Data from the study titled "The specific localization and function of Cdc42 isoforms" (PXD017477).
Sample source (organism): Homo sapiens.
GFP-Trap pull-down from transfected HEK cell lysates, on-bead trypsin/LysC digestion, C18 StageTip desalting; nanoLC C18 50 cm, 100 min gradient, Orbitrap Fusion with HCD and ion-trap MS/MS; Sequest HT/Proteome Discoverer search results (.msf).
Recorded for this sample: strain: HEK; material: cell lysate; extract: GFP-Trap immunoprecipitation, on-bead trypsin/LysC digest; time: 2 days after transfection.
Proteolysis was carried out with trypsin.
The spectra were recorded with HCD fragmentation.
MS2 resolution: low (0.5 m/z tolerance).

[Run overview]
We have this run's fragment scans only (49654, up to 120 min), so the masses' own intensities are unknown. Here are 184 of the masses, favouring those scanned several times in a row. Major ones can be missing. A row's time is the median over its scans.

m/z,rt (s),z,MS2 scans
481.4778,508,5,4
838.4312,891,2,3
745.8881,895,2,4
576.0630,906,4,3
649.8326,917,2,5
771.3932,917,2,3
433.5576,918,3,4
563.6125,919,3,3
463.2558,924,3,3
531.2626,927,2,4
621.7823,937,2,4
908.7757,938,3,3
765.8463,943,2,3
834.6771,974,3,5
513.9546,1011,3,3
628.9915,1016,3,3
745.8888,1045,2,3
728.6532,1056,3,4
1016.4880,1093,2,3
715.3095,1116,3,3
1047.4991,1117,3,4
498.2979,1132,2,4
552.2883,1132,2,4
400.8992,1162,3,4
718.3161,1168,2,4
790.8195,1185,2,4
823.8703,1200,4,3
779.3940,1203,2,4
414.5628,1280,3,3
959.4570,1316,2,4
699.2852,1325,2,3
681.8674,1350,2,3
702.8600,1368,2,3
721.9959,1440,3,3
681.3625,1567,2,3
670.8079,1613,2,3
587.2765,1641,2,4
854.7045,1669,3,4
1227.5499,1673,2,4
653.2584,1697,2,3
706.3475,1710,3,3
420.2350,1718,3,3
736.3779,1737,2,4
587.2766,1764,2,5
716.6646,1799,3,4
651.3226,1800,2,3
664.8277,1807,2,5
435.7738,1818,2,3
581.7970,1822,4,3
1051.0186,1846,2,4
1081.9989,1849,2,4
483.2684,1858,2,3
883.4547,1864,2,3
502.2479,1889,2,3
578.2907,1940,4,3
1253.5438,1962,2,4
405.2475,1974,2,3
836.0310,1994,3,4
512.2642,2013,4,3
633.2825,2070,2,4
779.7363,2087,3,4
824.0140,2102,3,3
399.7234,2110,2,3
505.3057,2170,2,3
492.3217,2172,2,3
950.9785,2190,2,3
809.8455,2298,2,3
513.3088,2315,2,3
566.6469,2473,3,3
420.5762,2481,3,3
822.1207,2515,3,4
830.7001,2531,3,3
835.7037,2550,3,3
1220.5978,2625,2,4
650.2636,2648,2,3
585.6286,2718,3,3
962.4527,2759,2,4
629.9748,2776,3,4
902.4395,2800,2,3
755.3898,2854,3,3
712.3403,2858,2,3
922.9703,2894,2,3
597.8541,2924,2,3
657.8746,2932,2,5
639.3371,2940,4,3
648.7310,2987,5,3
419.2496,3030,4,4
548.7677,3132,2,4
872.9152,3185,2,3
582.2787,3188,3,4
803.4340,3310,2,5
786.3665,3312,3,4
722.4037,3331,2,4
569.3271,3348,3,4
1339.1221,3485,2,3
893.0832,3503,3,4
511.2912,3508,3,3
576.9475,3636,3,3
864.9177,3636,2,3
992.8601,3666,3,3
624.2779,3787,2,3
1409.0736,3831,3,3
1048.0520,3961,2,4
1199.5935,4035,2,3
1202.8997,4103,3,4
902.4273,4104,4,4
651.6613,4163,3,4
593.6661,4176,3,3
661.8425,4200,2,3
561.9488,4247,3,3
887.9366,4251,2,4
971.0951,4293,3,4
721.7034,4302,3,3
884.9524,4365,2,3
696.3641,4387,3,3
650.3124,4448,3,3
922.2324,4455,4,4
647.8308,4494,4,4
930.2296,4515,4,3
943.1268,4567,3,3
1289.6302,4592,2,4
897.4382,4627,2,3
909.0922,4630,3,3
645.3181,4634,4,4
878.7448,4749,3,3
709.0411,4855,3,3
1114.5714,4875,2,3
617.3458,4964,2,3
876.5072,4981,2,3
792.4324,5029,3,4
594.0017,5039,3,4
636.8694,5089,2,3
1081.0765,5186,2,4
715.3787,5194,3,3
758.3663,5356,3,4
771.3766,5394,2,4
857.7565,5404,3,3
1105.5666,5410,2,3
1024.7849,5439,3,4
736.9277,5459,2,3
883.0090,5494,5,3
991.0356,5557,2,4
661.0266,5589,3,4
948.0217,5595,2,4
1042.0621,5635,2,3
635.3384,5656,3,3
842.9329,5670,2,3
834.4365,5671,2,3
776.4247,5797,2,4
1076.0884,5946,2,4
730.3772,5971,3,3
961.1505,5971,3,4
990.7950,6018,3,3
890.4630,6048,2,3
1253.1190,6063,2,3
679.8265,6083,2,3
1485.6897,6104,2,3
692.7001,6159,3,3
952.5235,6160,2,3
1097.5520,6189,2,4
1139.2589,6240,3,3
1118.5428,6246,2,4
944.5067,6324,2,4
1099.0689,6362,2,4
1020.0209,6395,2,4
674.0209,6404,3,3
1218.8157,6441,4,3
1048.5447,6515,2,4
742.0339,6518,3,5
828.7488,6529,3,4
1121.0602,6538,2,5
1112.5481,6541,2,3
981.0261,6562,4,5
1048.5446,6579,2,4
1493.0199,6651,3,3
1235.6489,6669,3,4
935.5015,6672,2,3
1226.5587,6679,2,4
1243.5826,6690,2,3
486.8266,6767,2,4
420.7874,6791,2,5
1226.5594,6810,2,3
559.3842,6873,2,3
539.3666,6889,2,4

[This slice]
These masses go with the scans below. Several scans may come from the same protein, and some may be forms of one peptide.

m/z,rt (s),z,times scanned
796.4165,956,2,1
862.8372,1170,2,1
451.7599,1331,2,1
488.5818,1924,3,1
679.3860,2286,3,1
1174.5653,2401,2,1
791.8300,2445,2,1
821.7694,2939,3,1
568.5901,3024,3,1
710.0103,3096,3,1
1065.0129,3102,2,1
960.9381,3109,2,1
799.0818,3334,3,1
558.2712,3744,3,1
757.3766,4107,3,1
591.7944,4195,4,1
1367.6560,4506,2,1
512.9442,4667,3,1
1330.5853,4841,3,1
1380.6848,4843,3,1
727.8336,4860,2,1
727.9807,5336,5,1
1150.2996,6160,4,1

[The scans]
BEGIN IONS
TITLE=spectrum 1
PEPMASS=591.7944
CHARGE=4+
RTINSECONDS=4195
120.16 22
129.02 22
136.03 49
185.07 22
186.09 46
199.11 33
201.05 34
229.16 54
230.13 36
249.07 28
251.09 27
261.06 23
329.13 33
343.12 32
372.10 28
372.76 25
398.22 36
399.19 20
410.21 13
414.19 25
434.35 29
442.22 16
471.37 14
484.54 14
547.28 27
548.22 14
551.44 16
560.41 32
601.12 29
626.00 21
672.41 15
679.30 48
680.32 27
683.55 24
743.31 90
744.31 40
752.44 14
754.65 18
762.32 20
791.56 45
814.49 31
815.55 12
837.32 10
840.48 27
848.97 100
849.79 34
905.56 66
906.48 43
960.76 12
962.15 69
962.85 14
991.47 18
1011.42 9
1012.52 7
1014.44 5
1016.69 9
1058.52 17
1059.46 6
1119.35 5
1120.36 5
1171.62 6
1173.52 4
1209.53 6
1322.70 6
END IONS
Fragment matches: y1-H2O (129.02) | Y immonium (136.03) | a2 (201.05) | b2 (229.16) | b3 (343.12) | a4 (414.19) | b4 (442.22) | y5 (601.12) | y12²⁺ (683.55) | y14²⁺ (791.56) | y15²⁺ (848.97) | y16²⁺ (905.56) | y17²⁺ (962.15) | y18²⁺ (1011.42) | y9 (1058.52) | y9 M+1 (1059.46) | y10 (1171.62)
Best hit: LDNVLLDSEGHIKLTDYGMCK (confidence 0.90)
Source protein: Protein kinase C iota type (PRKCI, P41743)

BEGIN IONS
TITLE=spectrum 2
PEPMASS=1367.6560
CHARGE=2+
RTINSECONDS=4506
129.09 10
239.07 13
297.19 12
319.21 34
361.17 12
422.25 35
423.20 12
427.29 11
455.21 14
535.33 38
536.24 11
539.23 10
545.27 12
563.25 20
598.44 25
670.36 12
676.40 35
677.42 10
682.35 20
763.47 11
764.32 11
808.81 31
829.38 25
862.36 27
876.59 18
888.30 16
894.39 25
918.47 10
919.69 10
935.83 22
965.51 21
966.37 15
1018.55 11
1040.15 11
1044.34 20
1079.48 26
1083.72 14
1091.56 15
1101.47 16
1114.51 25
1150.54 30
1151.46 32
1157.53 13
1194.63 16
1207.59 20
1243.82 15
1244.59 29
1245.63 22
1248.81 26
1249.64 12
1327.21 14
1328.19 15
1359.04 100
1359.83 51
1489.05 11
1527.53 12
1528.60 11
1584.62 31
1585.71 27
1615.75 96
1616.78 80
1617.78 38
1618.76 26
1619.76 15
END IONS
Fragment matches: y1-H2O (129.09) | b2 (239.07) | y3 (319.21) | y4 (422.25) | y4 M+1 (423.20) | y5 (535.33) | y5 M+1 (536.24) | b6-H2O (545.27) | b6 (563.25) | b7 (676.40) | b7 M+1 (677.42) | y6 (682.35) | b8 (763.47) | y14²⁺ (764.32) | y7 (829.38) | b9 (894.39) | b10 (965.51) | b10 M+1 (966.37) | b11 (1079.48) | y10 (1101.47) | b12 (1150.54) | b13 (1207.59) | y25²⁺ (1248.81) | precursor-H2O²⁺ (1359.04) | y15 (1584.62) | y15 M+1 (1585.71) | b17-H2O (1615.75) | b17-H2O M+1 (1616.78)
Best hit: HTGPGILSMANAGPNTNGSQFFICTAK (confidence 0.90)
Source protein: Peptidyl-prolyl cis-trans isomerase A (PPIA, P62937)

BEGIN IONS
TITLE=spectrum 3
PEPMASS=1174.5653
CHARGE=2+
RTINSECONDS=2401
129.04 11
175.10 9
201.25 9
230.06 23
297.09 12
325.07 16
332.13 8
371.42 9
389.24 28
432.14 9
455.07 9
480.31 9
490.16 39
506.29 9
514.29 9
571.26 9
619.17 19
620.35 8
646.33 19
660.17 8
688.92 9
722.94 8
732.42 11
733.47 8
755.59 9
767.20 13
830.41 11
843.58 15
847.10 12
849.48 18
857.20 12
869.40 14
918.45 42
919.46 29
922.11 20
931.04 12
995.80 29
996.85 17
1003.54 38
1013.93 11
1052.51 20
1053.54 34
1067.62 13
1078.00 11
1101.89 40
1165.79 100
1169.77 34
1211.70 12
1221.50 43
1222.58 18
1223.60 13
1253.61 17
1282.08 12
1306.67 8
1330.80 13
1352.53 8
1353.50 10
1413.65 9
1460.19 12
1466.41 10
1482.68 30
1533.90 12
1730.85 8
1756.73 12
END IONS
Fragment matches: y1-H2O (129.04) | b3 (230.06) | b4-H2O (325.07) | y3 (332.13) | y4 (389.24) | y5 (490.16) | b5 (506.29) | y6 (619.17) | y6 M+1 (620.35) | y7 (732.42) | y8 (869.40) | y16²⁺ (922.11) | y17²⁺ (1003.54) | b20²⁺ (1101.89) | precursor-H2O²⁺ (1165.79) | b12-NH3 (1306.67) | y13 (1482.68)
Best hit: AASIYSSWAEEQRHLETGGQK (confidence 0.99)
Source protein: Golgi-specific brefeldin A-resistance guanine nucleotide exchange factor 1 (GBF1, Q92538)

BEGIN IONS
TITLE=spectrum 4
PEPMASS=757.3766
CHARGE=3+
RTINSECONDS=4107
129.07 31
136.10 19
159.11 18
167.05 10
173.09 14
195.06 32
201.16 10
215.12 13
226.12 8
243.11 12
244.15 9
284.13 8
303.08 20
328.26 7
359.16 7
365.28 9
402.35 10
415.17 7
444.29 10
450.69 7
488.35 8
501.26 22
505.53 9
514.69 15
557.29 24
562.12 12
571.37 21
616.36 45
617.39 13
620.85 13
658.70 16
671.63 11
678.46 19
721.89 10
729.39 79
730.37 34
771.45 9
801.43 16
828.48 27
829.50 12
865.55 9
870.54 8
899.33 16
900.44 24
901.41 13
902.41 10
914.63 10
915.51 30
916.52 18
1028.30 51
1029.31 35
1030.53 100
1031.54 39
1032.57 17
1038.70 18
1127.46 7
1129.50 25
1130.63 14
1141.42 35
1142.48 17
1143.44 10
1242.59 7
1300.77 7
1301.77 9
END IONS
Fragment matches: nothing assigned
Best hit: no peptide assigned

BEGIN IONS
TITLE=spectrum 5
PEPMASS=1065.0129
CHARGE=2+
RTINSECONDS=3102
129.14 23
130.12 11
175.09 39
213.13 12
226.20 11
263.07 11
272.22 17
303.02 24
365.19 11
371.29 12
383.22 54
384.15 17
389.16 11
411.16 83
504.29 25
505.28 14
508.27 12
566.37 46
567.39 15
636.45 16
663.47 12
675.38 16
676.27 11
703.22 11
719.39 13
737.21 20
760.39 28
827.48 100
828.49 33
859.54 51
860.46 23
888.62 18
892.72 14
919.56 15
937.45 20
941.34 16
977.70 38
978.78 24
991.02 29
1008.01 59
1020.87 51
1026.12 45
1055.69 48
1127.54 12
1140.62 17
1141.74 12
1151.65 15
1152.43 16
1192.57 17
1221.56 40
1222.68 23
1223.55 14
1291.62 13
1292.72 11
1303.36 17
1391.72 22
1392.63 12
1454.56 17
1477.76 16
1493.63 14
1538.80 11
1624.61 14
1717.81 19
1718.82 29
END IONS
Fragment matches: y1 (175.09) | a4 (383.22) | b4 (411.16) | b5 (508.27) | y4 (566.37) | y4 M+1 (567.39) | y5 (703.22) | b7-H2O (719.39) | b7 (737.21) | y6 (760.39) | y15²⁺ (859.54) | y7 (888.62) | b9 (941.34) | b18²⁺ (977.70) | y18²⁺ (1008.01) | precursor-H2O²⁺ (1055.69) | b11 (1127.54) | y12 (1391.72) | y12 M+1 (1392.63) | y15 (1717.81)
Best hit: LGCHPQTGFADIQGHPFFR as its M+1 isotope (confidence 0.90)
Source protein: Protein kinase C iota type (PRKCI, P41743)

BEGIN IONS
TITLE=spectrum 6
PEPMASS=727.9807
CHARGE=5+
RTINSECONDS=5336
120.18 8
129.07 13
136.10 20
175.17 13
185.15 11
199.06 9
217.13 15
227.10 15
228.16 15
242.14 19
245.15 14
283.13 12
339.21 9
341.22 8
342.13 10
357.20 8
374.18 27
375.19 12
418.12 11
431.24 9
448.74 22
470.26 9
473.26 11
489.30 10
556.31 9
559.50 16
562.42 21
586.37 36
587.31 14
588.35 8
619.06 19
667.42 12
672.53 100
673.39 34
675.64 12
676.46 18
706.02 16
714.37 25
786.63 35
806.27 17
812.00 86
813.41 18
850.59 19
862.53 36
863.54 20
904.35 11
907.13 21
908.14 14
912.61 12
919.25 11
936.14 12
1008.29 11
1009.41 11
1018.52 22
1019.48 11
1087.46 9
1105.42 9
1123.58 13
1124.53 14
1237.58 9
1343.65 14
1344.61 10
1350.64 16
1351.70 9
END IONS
Fragment matches: F immonium (120.18) | Y immonium (136.10) | y1 (175.17) | y3 (431.24) | y9²⁺ (559.50) | b10²⁺ (562.42) | b11²⁺ (619.06) | y11²⁺ (672.53) | y13²⁺ (786.63) | y14²⁺ (850.59) | b15²⁺ or b8 (862.53) | y15²⁺ (907.13) | y8 (1018.52) | y8 M+1 (1019.48) | b10-H2O (1105.42) | b10 (1123.58) | y11 (1343.65) | y11 M+1 (1344.61) | b12 (1350.64) | b12 M+1 (1351.70)
Best hit: LTRPGSSYFNLNPFEVLQIDPEVTDEEIKKR as its M+1 isotope (confidence 0.80); or something unlisted (confidence 0.20)
Source protein: DnaJ homolog subfamily C member 8 (DNAJC8, O75937), if the peptide is right

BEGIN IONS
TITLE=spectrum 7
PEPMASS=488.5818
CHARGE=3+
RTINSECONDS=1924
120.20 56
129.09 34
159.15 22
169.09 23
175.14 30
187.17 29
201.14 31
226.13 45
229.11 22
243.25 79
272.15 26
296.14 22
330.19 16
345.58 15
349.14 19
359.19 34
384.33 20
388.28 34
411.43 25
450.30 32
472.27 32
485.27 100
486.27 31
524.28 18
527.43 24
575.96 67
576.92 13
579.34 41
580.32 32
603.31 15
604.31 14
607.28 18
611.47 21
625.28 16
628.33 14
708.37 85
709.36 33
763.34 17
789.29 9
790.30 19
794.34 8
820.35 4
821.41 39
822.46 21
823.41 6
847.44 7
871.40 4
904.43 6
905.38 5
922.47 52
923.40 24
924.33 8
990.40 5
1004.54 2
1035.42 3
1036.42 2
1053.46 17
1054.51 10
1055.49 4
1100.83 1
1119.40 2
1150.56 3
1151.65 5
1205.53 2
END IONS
Fragment matches: F immonium (120.20) | y1-H2O (129.09) | b2-NH3 or y3²⁺ (226.13) | b2 (243.25) | b3-H2O (296.14) | y9³⁺ (384.33) | y6²⁺ (411.43) | y3 (450.30) | b5-H2O (524.28) | y8²⁺ (527.43) | y9²⁺ (575.96) | y4 (579.34) | y10²⁺ (611.47) | b6-H2O (625.28) | y5 (708.37) | y5 M+1 (709.36) | y6 (821.41) | y6 M+1 (822.46) | y7-H2O (904.43) | y7 (922.47) | y7 M+1 (923.40) | y8 (1053.46) | y8 M+1 (1054.51) | y9 (1150.56)
Best hit: QNAPMTLEEFRK (confidence 0.99)
Source protein: Golgi-specific brefeldin A-resistance guanine nucleotide exchange factor 1 (GBF1, Q92538)

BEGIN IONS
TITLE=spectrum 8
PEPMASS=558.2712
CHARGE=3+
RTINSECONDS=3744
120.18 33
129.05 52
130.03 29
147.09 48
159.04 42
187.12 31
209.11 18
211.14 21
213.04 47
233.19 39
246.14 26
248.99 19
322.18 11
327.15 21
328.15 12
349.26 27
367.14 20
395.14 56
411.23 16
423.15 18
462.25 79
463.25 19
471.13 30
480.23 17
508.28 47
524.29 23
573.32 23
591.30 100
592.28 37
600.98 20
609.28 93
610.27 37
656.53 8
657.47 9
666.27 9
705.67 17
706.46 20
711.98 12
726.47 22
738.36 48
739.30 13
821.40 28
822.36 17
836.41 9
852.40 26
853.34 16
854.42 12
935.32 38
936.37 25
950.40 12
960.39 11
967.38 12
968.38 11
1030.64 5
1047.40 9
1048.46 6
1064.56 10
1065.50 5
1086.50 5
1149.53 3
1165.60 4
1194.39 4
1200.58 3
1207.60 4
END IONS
Fragment matches: F immonium (120.18) | y1-H2O (129.05) | y1 (147.09) | a2 (159.04) | b2 (187.12) | y2 (246.14) | y3 (349.26) | a4 (367.14) | b4 (395.14) | b8²⁺ (411.23) | y4 (462.25) | y4 M+1 (463.25) | a5 (480.23) | b5 (508.28) | y5-H2O (573.32) | y5 (591.30) | y5 M+1 (592.28) | b6 (609.28) | b6 M+1 (610.27) | b7 (706.46) | y6 (738.36) | y6 M+1 (739.30) | b8 (821.40) | b8 M+1 (822.36) | y7 (852.40) | y7 M+1 (853.34) | b9 (935.32) | b9 M+1 (936.37) | y8-NH3 (950.40) | y8 (967.38) | y9 (1064.56) | y9 M+1 (1065.50) | y10 (1165.60) | b11-NH3 (1194.39)
Best hit: DAAHITPDNFELCVK (confidence 0.90)
Source protein: Golgi-specific brefeldin A-resistance guanine nucleotide exchange factor 1 (GBF1, Q92538)

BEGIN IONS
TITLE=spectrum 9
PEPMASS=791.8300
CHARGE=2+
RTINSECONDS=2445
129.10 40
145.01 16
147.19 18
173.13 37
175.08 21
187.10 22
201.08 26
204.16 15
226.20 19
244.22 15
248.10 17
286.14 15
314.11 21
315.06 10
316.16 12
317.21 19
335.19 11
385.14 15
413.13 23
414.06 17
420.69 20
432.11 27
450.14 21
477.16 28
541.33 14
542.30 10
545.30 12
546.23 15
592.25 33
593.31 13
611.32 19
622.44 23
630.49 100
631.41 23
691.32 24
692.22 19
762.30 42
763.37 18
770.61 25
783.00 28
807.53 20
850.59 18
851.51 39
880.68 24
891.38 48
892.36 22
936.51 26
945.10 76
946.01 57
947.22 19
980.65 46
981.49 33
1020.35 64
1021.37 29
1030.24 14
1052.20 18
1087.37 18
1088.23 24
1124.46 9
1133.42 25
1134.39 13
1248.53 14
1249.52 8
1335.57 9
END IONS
Fragment matches: y1-H2O (129.10) | b2 (145.01) | y1 (147.19) | b3 (248.10) | y3-NH3 (316.16) | b4 (335.19) | b5-H2O (432.11) | b5 (450.14) | y5 (477.16) | y6 (592.25) | y6 M+1 (593.31) | y7 (691.32) | b7 (692.22) | y8 (762.30) | y8 M+1 (763.37) | precursor-H2O²⁺ (783.00) | y9 (891.38) | y10 (1020.35) | y10 M+1 (1021.37) | y11 (1133.42) | y11 M+1 (1134.39) | y12 (1248.53) | y12 M+1 (1249.52) | y13 (1335.57)
Best hit: SGCSDLEEAVDSGADK (confidence 0.90)
Source protein: Golgi-specific brefeldin A-resistance guanine nucleotide exchange factor 1 (GBF1, Q92538)

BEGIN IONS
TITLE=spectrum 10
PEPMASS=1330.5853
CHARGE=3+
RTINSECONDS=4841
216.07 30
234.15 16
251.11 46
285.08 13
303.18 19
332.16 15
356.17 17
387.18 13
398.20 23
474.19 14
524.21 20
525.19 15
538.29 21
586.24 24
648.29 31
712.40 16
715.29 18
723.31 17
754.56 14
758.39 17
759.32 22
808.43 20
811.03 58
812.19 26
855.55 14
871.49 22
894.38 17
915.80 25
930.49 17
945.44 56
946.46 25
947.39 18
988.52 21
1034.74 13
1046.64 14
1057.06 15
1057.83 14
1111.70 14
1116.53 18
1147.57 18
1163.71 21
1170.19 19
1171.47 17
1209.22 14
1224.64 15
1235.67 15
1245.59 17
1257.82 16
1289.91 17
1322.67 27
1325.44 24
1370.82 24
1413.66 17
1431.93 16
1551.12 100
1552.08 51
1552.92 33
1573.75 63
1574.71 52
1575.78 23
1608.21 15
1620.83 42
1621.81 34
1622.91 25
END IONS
Fragment matches: b2 (216.07) | b3-H2O (285.08) | b3 (303.18) | b4-H2O (356.17) | y5 (648.29) | b8-H2O (758.39) | b8-NH3 (759.32) | b9-H2O (871.49) | y7 (894.38) | y19²⁺ (1057.06) | y10 (1245.59) | y24-H2O²⁺ (1322.67) | y28²⁺ (1551.12)
Best hit: SQSASVESIPEVLEECTSPADHSDSASVHDMDYVNPR as its M+1 isotope (confidence 0.60); or something unlisted (confidence 0.40)
Source protein: Golgi-specific brefeldin A-resistance guanine nucleotide exchange factor 1 (GBF1, Q92538), if the peptide is right

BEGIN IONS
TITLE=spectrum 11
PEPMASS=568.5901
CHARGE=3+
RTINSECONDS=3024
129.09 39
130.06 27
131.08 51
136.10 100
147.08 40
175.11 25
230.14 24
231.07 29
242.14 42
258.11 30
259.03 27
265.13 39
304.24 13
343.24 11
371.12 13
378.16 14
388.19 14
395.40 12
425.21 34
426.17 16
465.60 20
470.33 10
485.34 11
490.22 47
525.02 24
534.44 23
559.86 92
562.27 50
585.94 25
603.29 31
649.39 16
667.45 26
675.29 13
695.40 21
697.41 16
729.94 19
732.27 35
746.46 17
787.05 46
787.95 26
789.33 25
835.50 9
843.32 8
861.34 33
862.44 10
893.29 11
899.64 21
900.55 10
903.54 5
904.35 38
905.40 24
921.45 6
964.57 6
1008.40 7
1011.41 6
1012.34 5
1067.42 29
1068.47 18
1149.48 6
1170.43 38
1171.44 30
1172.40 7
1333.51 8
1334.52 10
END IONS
Fragment matches: y1-H2O (129.09) | Y immonium (136.10) | y1 (147.08) | b2 (242.14) | a3 (343.24) | b3 (371.12) | y6²⁺ (395.40) | y3 (425.21) | y8²⁺ (534.44) | y4 (562.27) | y9²⁺ (585.94) | y10²⁺ (667.45) | y5 (675.29) | y11²⁺ (732.27) | y6 (789.33) | y7 (904.35) | y7 M+1 (905.40) | b8-H2O (1011.41) | y8 (1067.42) | y8 M+1 (1068.47) | y9 (1170.43) | y9 M+1 (1171.44) | y10 (1333.51)
Best hit: IQEYCYDNIHFMK (confidence 0.90)
Source protein: eIF5-mimic protein 2 (BZW1, Q7L1Q6)

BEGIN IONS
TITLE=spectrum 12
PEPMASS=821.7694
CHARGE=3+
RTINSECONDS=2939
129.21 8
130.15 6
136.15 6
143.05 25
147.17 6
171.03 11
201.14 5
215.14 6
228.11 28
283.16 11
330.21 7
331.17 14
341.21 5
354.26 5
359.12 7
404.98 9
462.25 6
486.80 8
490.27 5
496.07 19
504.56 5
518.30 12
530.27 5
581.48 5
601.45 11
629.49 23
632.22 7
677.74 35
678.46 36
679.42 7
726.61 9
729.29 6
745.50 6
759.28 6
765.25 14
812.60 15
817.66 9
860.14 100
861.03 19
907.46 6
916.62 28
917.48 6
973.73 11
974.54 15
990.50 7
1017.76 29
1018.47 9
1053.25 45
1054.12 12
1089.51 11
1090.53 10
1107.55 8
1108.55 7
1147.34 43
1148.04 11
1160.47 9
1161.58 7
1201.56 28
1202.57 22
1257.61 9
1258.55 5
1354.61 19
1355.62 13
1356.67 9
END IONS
Fragment matches: a2 (143.05) | y1 (147.17) | b2 (171.03) | b3 (228.11) | a4 (331.17) | y3 (341.21) | b4 (359.12) | y12²⁺ (601.45) | b7 (632.22) | y14²⁺ (726.61) | b8 (745.50) | y23³⁺ (765.25) | y17²⁺ (860.14) | y18-H2O²⁺ (907.46) | y18²⁺ (916.62) | y9 (990.50) | y20²⁺ (1017.76) | y21²⁺ (1053.25) | y23²⁺ (1147.34) | y12 (1201.56) | y12 M+1 (1202.57)
Best hit: AVGMASDIPGLHLPGGGRLPPEHGK (confidence 0.99)
Source protein: Golgi-specific brefeldin A-resistance guanine nucleotide exchange factor 1 (GBF1, Q92538)

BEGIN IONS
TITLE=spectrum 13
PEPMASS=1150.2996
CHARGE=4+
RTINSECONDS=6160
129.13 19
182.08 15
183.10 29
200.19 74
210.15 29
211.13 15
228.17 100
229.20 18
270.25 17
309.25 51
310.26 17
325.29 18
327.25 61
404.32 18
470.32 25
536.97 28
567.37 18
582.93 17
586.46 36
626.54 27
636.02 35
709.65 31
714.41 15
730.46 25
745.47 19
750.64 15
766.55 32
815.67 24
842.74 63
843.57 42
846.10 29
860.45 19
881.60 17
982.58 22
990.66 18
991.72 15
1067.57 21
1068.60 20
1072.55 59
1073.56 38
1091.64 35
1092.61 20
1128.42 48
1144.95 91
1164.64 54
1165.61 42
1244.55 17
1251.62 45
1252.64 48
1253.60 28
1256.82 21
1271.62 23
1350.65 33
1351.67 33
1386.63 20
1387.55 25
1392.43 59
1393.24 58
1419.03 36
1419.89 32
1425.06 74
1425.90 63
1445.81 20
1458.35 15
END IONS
Fragment matches: y1-H2O (129.13) | a2 (200.19) | b2-H2O (210.15) | b2 (228.17) | b3-H2O (309.25) | b3 (327.25) | y9²⁺ (536.97) | y6 (745.47) | y14²⁺ (846.10) | y7 (860.45) | b9-NH3 (990.66) | y9 (1072.55) | y9 M+1 (1073.56) | y18²⁺ (1091.64) | b21²⁺ (1144.95) | y21²⁺ (1256.82) | y23²⁺ (1387.55) | y36³⁺ or y37-H3PO4³⁺ (1392.43) | b26-H2O²⁺ (1445.81)
Best hit: QVVPPFKPNISGEFGLDNFDSQFTNEPVQLT[Phospho]PDDDDIVRK (confidence 0.85); or something unlisted (confidence 0.15)
Source protein: Protein kinase C iota type (PRKCI, P41743)

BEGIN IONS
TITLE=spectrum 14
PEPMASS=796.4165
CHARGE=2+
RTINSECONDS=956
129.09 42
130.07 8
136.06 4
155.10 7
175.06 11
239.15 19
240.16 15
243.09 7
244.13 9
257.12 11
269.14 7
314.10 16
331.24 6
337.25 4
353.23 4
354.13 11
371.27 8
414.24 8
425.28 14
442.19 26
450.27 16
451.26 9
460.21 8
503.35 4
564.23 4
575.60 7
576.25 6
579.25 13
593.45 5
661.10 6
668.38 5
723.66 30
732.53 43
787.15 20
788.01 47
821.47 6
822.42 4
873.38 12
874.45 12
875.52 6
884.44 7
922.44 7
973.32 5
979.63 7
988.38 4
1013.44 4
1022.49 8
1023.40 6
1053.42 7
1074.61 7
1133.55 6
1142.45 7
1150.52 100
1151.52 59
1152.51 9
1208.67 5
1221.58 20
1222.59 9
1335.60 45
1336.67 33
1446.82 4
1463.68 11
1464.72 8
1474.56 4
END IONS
Against scan 7, this peptide measures about 128.09 Da heavier. The peaks in common include that scan's y3, y4, y6, y7, y8 and y9. Shifted by that mass: that scan's b2 to 371.27 (b3 here).
Fragment matches: y1-H2O (129.09) | b2-H2O (239.15) | b2 (257.12) | b3-H2O (353.23) | b3-NH3 (354.13) | b3 (371.27) | a4 (414.24) | b4-NH3 (425.28) | b4 (442.19) | y3 (450.27) | y4 (579.25) | y11²⁺ (668.38) | b12²⁺ or y12-H2O²⁺ (723.66) | y12²⁺ (732.53) | precursor-H2O²⁺ (787.15) | y6 (821.47) | y6 M+1 (822.42) | b8 (884.44) | y7 (922.44) | b9 (1013.44) | y8 (1053.42) | y9-NH3 (1133.55) | b10 (1142.45) | y9 (1150.52) | y9 M+1 (1151.52) | y10 (1221.58) | y10 M+1 (1222.59) | y11 (1335.60) | y11 M+1 (1336.67) | y12 (1463.68) | y12 M+1 (1464.72)
Best hit: KQNAPMTLEEFRK (confidence 0.99)
Source protein: Golgi-specific brefeldin A-resistance guanine nucleotide exchange factor 1 (GBF1, Q92538)

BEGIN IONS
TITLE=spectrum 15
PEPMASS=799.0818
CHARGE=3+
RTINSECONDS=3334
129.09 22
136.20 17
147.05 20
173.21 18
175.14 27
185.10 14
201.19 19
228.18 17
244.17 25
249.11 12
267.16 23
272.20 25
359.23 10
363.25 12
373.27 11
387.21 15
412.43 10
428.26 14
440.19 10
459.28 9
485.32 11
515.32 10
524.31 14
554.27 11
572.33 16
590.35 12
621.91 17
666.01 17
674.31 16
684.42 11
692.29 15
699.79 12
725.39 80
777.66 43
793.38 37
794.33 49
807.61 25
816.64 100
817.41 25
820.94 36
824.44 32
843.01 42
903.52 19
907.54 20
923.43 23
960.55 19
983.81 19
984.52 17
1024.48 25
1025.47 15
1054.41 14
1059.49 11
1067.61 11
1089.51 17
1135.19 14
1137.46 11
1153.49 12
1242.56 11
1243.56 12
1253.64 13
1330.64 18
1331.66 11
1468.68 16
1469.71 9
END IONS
Fragment matches: y1-H2O (129.09) | y1 (147.05) | b2 (175.14) | y6²⁺ (363.25) | y3 (387.21) | y4 (515.32) | b7 (590.35) | y6 (725.39) | b17-H2O²⁺ (777.66) | precursor-H2O³⁺ (793.38) | y15-H2O²⁺ (807.61) | y15²⁺ (816.64) | y7 (824.44) | y17²⁺ (903.52) | y8 (923.43) | y9 (1024.48) | y9 M+1 (1025.47) | y21²⁺ (1067.61) | b14 (1243.56) | y11 (1253.64)
Best hit: SSSGTGLSSPPLATQTVVPLQHCK (confidence 0.90)
Source protein: Transmembrane protein 39B (TMEM39B, Q9GZU3)

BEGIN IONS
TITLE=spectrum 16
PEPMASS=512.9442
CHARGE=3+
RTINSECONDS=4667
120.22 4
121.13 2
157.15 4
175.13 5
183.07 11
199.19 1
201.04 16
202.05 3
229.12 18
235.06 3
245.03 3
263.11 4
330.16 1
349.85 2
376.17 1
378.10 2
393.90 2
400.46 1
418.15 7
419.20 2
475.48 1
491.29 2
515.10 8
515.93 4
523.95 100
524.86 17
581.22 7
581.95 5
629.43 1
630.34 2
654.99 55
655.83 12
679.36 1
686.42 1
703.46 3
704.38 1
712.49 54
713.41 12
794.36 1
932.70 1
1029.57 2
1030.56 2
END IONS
Fragment matches: F immonium (120.22) | y1-H2O (157.15) | y1 (175.13) | a2 (201.04) | b2 (229.12) | y2-NH3 (245.03) | y7³⁺ (263.11) | y9³⁺ (349.85) | y4 (418.15) | y4 M+1 (419.20) | b4 (491.29) | y9-H2O²⁺ (515.10) | y9²⁺ (523.95) | y10²⁺ (581.22) | y6 (630.34) | y11²⁺ (654.99) | y12-H2O²⁺ (703.46) | y12²⁺ (712.49)
Best hit: LDFDPYRVLGVSR (confidence 0.99)
Source protein: DnaJ homolog subfamily C member 16 (DNAJC16, Q9Y2G8)

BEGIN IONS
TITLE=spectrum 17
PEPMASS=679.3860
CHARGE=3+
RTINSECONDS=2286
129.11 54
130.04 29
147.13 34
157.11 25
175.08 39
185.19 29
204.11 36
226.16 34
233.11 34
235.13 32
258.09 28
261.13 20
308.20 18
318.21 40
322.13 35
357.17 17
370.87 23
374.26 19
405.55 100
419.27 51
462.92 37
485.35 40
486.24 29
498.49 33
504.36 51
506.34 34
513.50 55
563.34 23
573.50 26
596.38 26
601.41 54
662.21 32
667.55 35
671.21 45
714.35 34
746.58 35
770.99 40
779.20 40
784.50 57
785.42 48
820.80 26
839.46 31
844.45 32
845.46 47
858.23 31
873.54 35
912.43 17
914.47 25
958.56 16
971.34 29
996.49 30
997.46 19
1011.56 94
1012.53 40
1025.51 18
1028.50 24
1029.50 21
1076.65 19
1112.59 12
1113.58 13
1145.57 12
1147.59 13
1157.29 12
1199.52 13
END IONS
Fragment matches: y1-H2O (129.11) | y1 (147.13) | a2 (157.11) | b2 (185.19) | y2 (204.11) | y3 (318.21) | b3 (322.13) | b8²⁺ (419.27) | b9²⁺ (462.92) | b15³⁺ (498.49) | y10²⁺ (506.34) | b10²⁺ (513.50) | b12-H2O²⁺ (596.38) | y6 (601.41) | b13²⁺ (662.21) | y7 (714.35) | y17²⁺ (858.23) | y9 (914.47) | y10 (1011.56) | y10 M+1 (1012.53) | b10 (1025.51) | y11 (1112.59)
Best hit: LAHHLGAHSTPSILGIINGK (confidence 0.99)
Source protein: DnaJ homolog subfamily C member 16 (DNAJC16, Q9Y2G8)

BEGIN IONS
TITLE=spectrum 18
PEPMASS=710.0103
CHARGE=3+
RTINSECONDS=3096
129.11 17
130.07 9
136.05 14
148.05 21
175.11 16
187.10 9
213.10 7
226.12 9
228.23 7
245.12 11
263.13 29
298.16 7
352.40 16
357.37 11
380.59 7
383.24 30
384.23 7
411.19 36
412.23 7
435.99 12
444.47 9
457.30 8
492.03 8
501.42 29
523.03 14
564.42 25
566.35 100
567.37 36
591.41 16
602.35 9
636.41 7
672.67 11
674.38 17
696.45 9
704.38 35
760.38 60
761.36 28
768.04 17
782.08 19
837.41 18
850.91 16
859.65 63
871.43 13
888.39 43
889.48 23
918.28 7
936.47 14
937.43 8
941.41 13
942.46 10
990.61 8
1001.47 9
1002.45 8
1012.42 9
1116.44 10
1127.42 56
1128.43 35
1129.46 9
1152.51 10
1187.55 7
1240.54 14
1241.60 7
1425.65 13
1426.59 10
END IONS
Fragment matches: y1 (175.11) | y5²⁺ (352.40) | y6²⁺ (380.59) | b4 (411.19) | b4 M+1 (412.23) | y8²⁺ (501.42) | b11²⁺ (564.42) | y4 (566.35) | y4 M+1 (567.37) | b6 (636.41) | y18³⁺ (672.67) | y12²⁺ (696.45) | y6 (760.38) | y6 M+1 (761.36) | b15²⁺ (782.08) | y15-NH3²⁺ or y15-H2O²⁺ (850.91) | y15²⁺ (859.65) | y7-NH3 (871.43) | y7 (888.39) | y7 M+1 (889.48) | b9 (941.41) | b9 M+1 (942.46) | y8 (1001.47) | b10 (1012.42) | y9 (1116.44) | b11 (1127.42) | b11 M+1 (1128.43) | y10 (1187.55) | b12 (1240.54) | b12 M+1 (1241.60) | b14 (1425.65) | b14 M+1 (1426.59)
Best hit: LGCHPQTGFADIQGHPFFR (confidence 0.90)
Source protein: Protein kinase C iota type (PRKCI, P41743)

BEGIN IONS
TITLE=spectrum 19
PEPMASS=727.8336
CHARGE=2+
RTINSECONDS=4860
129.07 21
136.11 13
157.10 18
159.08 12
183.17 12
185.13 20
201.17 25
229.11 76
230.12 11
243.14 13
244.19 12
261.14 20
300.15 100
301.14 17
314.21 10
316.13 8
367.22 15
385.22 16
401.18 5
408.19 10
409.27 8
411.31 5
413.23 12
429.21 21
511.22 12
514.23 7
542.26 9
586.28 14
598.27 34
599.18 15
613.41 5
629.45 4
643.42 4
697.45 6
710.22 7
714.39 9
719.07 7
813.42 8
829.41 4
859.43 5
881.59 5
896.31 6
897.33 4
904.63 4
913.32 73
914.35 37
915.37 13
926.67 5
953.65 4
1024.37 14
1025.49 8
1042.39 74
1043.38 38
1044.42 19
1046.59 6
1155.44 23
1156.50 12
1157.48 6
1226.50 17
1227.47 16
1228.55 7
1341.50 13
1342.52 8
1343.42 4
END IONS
Fragment matches: y1-H2O (129.07) | W immonium (159.08) | a2 (201.17) | b2 (229.11) | y2-H2O (243.14) | y2 (261.14) | b3 (300.15) | a4 (385.22) | y3 (408.19) | b4 (413.23) | y4 (511.22) | a5 (514.23) | b5 (542.26) | y5 (598.27) | y5 M+1 (599.18) | a7 (829.41) | y7-NH3 (896.31) | y7-NH3 M+1 (897.33) | y7 (913.32) | y7 M+1 (914.35) | y8-H2O (1024.37) | y8-H2O M+1 (1025.49) | y8 (1042.39) | y8 M+1 (1043.38) | y9 (1155.44) | y9 M+1 (1156.50) | y10 (1226.50) | y10 M+1 (1227.47) | y11 (1341.50) | y11 M+1 (1342.52)
Best hit: LDALEWESCFNK (confidence 0.90)
Source protein: Golgi-specific brefeldin A-resistance guanine nucleotide exchange factor 1 (GBF1, Q92538)

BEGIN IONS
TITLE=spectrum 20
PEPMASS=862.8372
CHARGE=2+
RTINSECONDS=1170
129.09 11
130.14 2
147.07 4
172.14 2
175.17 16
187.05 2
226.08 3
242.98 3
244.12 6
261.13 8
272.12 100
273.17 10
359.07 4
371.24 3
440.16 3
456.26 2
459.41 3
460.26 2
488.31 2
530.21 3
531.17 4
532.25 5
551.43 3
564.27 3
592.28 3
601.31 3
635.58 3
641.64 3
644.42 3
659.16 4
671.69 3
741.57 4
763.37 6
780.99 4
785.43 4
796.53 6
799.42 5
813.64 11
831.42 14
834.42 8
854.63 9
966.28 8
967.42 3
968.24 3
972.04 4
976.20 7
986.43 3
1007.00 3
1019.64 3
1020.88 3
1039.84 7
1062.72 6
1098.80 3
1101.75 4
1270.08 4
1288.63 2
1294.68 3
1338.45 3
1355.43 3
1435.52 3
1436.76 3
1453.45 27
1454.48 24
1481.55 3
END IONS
Fragment matches: y1 (175.17) | b2-H2O (226.08) | b2 (244.12) | y2 (272.12) | b3 (359.07) | y4-H2O (456.26) | b5 (531.17) | b6-NH3 (601.31) | precursor-NH3²⁺ (854.63) | b10 (966.28) | b10 M+1 (967.42) | b14 (1338.45) | b15-H2O (1435.52) | b15 (1453.45) | b15 M+1 (1454.48) | y15 (1481.55)
Best hit: KDDGDSMCGGPGMSDPR (confidence 0.90)
Source protein: CLIP-associating protein 2 (CLASP2, O75122)

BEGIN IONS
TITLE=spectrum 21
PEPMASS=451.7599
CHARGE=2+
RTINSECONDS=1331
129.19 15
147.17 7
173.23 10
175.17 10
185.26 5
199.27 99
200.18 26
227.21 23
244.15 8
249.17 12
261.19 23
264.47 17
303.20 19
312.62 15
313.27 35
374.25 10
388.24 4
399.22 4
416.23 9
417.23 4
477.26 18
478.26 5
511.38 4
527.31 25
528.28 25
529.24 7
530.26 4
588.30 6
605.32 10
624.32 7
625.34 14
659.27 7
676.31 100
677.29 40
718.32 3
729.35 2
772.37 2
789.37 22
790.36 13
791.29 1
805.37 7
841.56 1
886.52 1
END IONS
Fragment matches: y1-H2O (129.19) | y1 (147.17) | a2 (199.27) | b2 (227.21) | y2-NH3 (244.15) | y2 (261.19) | y5²⁺ (303.20) | y3 (374.25) | y4 (477.26) | y4 M+1 (478.26) | b5-H2O (511.38) | y5-NH3 (588.30) | y5 (605.32) | b6-H2O (624.32) | b6-NH3 (625.34) | y6-NH3 (659.27) | y6 (676.31) | y6 M+1 (677.29) | y7-NH3 (772.37) | y7 (789.37) | y7 M+1 (790.36)
Best hit: IIAQCLNK (confidence 0.90)
Source protein: NADH dehydrogenase [ubiquinone] iron-sulfur protein 2, mitochondrial (NDUFS2, O75306)

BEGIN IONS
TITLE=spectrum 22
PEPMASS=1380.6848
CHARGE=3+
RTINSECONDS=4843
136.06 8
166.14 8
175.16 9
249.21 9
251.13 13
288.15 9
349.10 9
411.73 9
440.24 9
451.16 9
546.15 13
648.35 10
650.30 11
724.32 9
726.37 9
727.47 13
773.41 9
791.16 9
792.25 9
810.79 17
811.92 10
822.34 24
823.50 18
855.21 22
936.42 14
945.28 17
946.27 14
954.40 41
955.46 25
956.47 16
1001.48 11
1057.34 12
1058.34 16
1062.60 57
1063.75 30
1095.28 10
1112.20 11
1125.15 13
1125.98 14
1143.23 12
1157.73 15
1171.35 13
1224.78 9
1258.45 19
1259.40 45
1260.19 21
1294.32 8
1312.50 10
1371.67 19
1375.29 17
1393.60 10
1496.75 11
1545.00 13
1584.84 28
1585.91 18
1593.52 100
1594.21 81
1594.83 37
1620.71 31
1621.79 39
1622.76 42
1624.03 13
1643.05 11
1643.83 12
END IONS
Fragment matches: Y immonium (136.06) | y1 (175.16) | a2 (249.21) | y7²⁺ (411.73) | b5-H2O (546.15) | y7 (822.34) | b7 (855.21) | b8-H2O (936.42) | b8 (954.40) | b8 M+1 (955.46) | y19²⁺ (1057.34) | b21²⁺ (1125.98) | y21²⁺ (1157.73) | b12-H2O (1258.45) | b12-NH3 (1259.40) | y29²⁺ (1545.00) | y30²⁺ (1593.52) | y31²⁺ (1643.05)
Best hit: LYTEGYQVPPGATYTAIEAPKGEFGVYLVSDGSSRPYR as its M+1 isotope (confidence 0.60); or something unlisted (confidence 0.40)
Source protein: NADH dehydrogenase [ubiquinone] iron-sulfur protein 2, mitochondrial (NDUFS2, O75306), if the peptide is right

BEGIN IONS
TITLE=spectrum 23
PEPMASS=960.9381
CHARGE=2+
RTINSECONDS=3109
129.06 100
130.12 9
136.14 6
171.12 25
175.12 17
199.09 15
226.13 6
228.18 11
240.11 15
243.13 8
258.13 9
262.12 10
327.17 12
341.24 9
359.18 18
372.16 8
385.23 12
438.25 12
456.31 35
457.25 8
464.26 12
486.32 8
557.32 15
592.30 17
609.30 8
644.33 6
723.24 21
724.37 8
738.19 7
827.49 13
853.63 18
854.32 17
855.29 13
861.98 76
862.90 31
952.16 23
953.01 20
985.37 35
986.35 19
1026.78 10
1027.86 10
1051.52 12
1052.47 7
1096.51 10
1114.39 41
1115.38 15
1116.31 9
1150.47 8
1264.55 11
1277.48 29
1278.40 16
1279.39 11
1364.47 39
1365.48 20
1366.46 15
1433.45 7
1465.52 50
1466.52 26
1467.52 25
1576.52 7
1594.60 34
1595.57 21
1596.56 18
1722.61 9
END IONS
Fragment matches: Y immonium (136.14) | a2 (171.12) | y1 (175.12) | b2 (199.09) | y2 (262.12) | b3 (327.17) | b4-H2O (438.25) | b4 (456.31) | b4 M+1 (457.25) | y4 (464.26) | b5 (557.32) | y5 (592.30) | b6 (644.33) | y6 (723.24) | y6 M+1 (724.37) | y7 (854.32) | y14²⁺ (861.98) | precursor-H2O²⁺ (952.16) | y8 (985.37) | y8 M+1 (986.35) | y9 (1114.39) | y9 M+1 (1115.38) | y10 (1277.48) | y10 M+1 (1278.40) | y11 (1364.47) | y11 M+1 (1365.48) | y12 (1465.52) | y12 M+1 (1466.52) | y13-H2O (1576.52) | y13 (1594.60) | y13 M+1 (1595.57) | y14 (1722.61)
Best hit: VVKETSYEMMMQCVSR (confidence 0.90)
Source protein: Mitochondrial carrier homolog 1 (MTCH1, Q9NZJ7)

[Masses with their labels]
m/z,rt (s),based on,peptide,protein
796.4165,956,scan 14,KQNAPMTLEEFRK,GBF1
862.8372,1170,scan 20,KDDGDSMCGGPGMSDPR,CLASP2
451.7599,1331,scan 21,IIAQCLNK,NDUFS2
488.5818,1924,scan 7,QNAPMTLEEFRK,GBF1
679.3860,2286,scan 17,LAHHLGAHSTPSILGIINGK,DNAJC16
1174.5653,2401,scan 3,AASIYSSWAEEQRHLETGGQK,GBF1
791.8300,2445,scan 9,SGCSDLEEAVDSGADK,GBF1
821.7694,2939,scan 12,AVGMASDIPGLHLPGGGRLPPEHGK,GBF1
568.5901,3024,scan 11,IQEYCYDNIHFMK,BZW1
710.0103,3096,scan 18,LGCHPQTGFADIQGHPFFR,PRKCI
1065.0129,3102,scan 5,LGCHPQTGFADIQGHPFFR as its M+1 isotope,PRKCI
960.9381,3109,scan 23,VVKETSYEMMMQCVSR,MTCH1
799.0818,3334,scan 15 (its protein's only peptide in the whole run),SSSGTGLSSPPLATQTVVPLQHCK,TMEM39B (rests on one peptide)
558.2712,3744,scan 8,DAAHITPDNFELCVK,GBF1
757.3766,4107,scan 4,not assigned,-
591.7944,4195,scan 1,LDNVLLDSEGHIKLTDYGMCK,PRKCI
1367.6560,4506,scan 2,HTGPGILSMANAGPNTNGSQFFICTAK,PPIA
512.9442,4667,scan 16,LDFDPYRVLGVSR,DNAJC16
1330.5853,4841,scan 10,SQSASVESIPEVLEECTSPADHSDSASVHDMDYVNPR as its M+1 isotope (uncertain),"GBF1, if the peptide is right"
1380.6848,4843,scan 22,LYTEGYQVPPGATYTAIEAPKGEFGVYLVSDGSSRPYR as its M+1 isotope (uncertain),"NDUFS2, if the peptide is right"
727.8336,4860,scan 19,LDALEWESCFNK,GBF1
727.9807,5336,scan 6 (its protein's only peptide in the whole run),LTRPGSSYFNLNPFEVLQIDPEVTDEEIKKR as its M+1 isotope (uncertain),"DNAJC8, if the peptide is right (rests on one peptide)"
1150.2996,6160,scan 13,QVVPPFKPNISGEFGLDNFDSQFTNEPVQLT[Phospho]PDDDDIVRK,PRKCI

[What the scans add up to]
- Scans 1, 5, 13 and 18: 3 peptides of Protein kinase C iota type (PRKCI, P41743). These scans cover residues 381-401, 505-523 and 534-573 of its 596 residues.
- Scans 3, 7, 8, 9, 12, 14 and 19: 7 peptides of Golgi-specific brefeldin A-resistance guanine nucleotide exchange factor 1 (GBF1, Q92538). These scans cover residues 635-675, 845-857, 1403-1417, 1510-1530 and 1581-1592 of its 1860 residues. Scan 10 may belong here too.
- Scans 16 and 17: 2 peptides of DnaJ homolog subfamily C member 16 (DNAJC16, Q9Y2G8). These scans cover residues 26-38 and 206-225 of its 782 residues.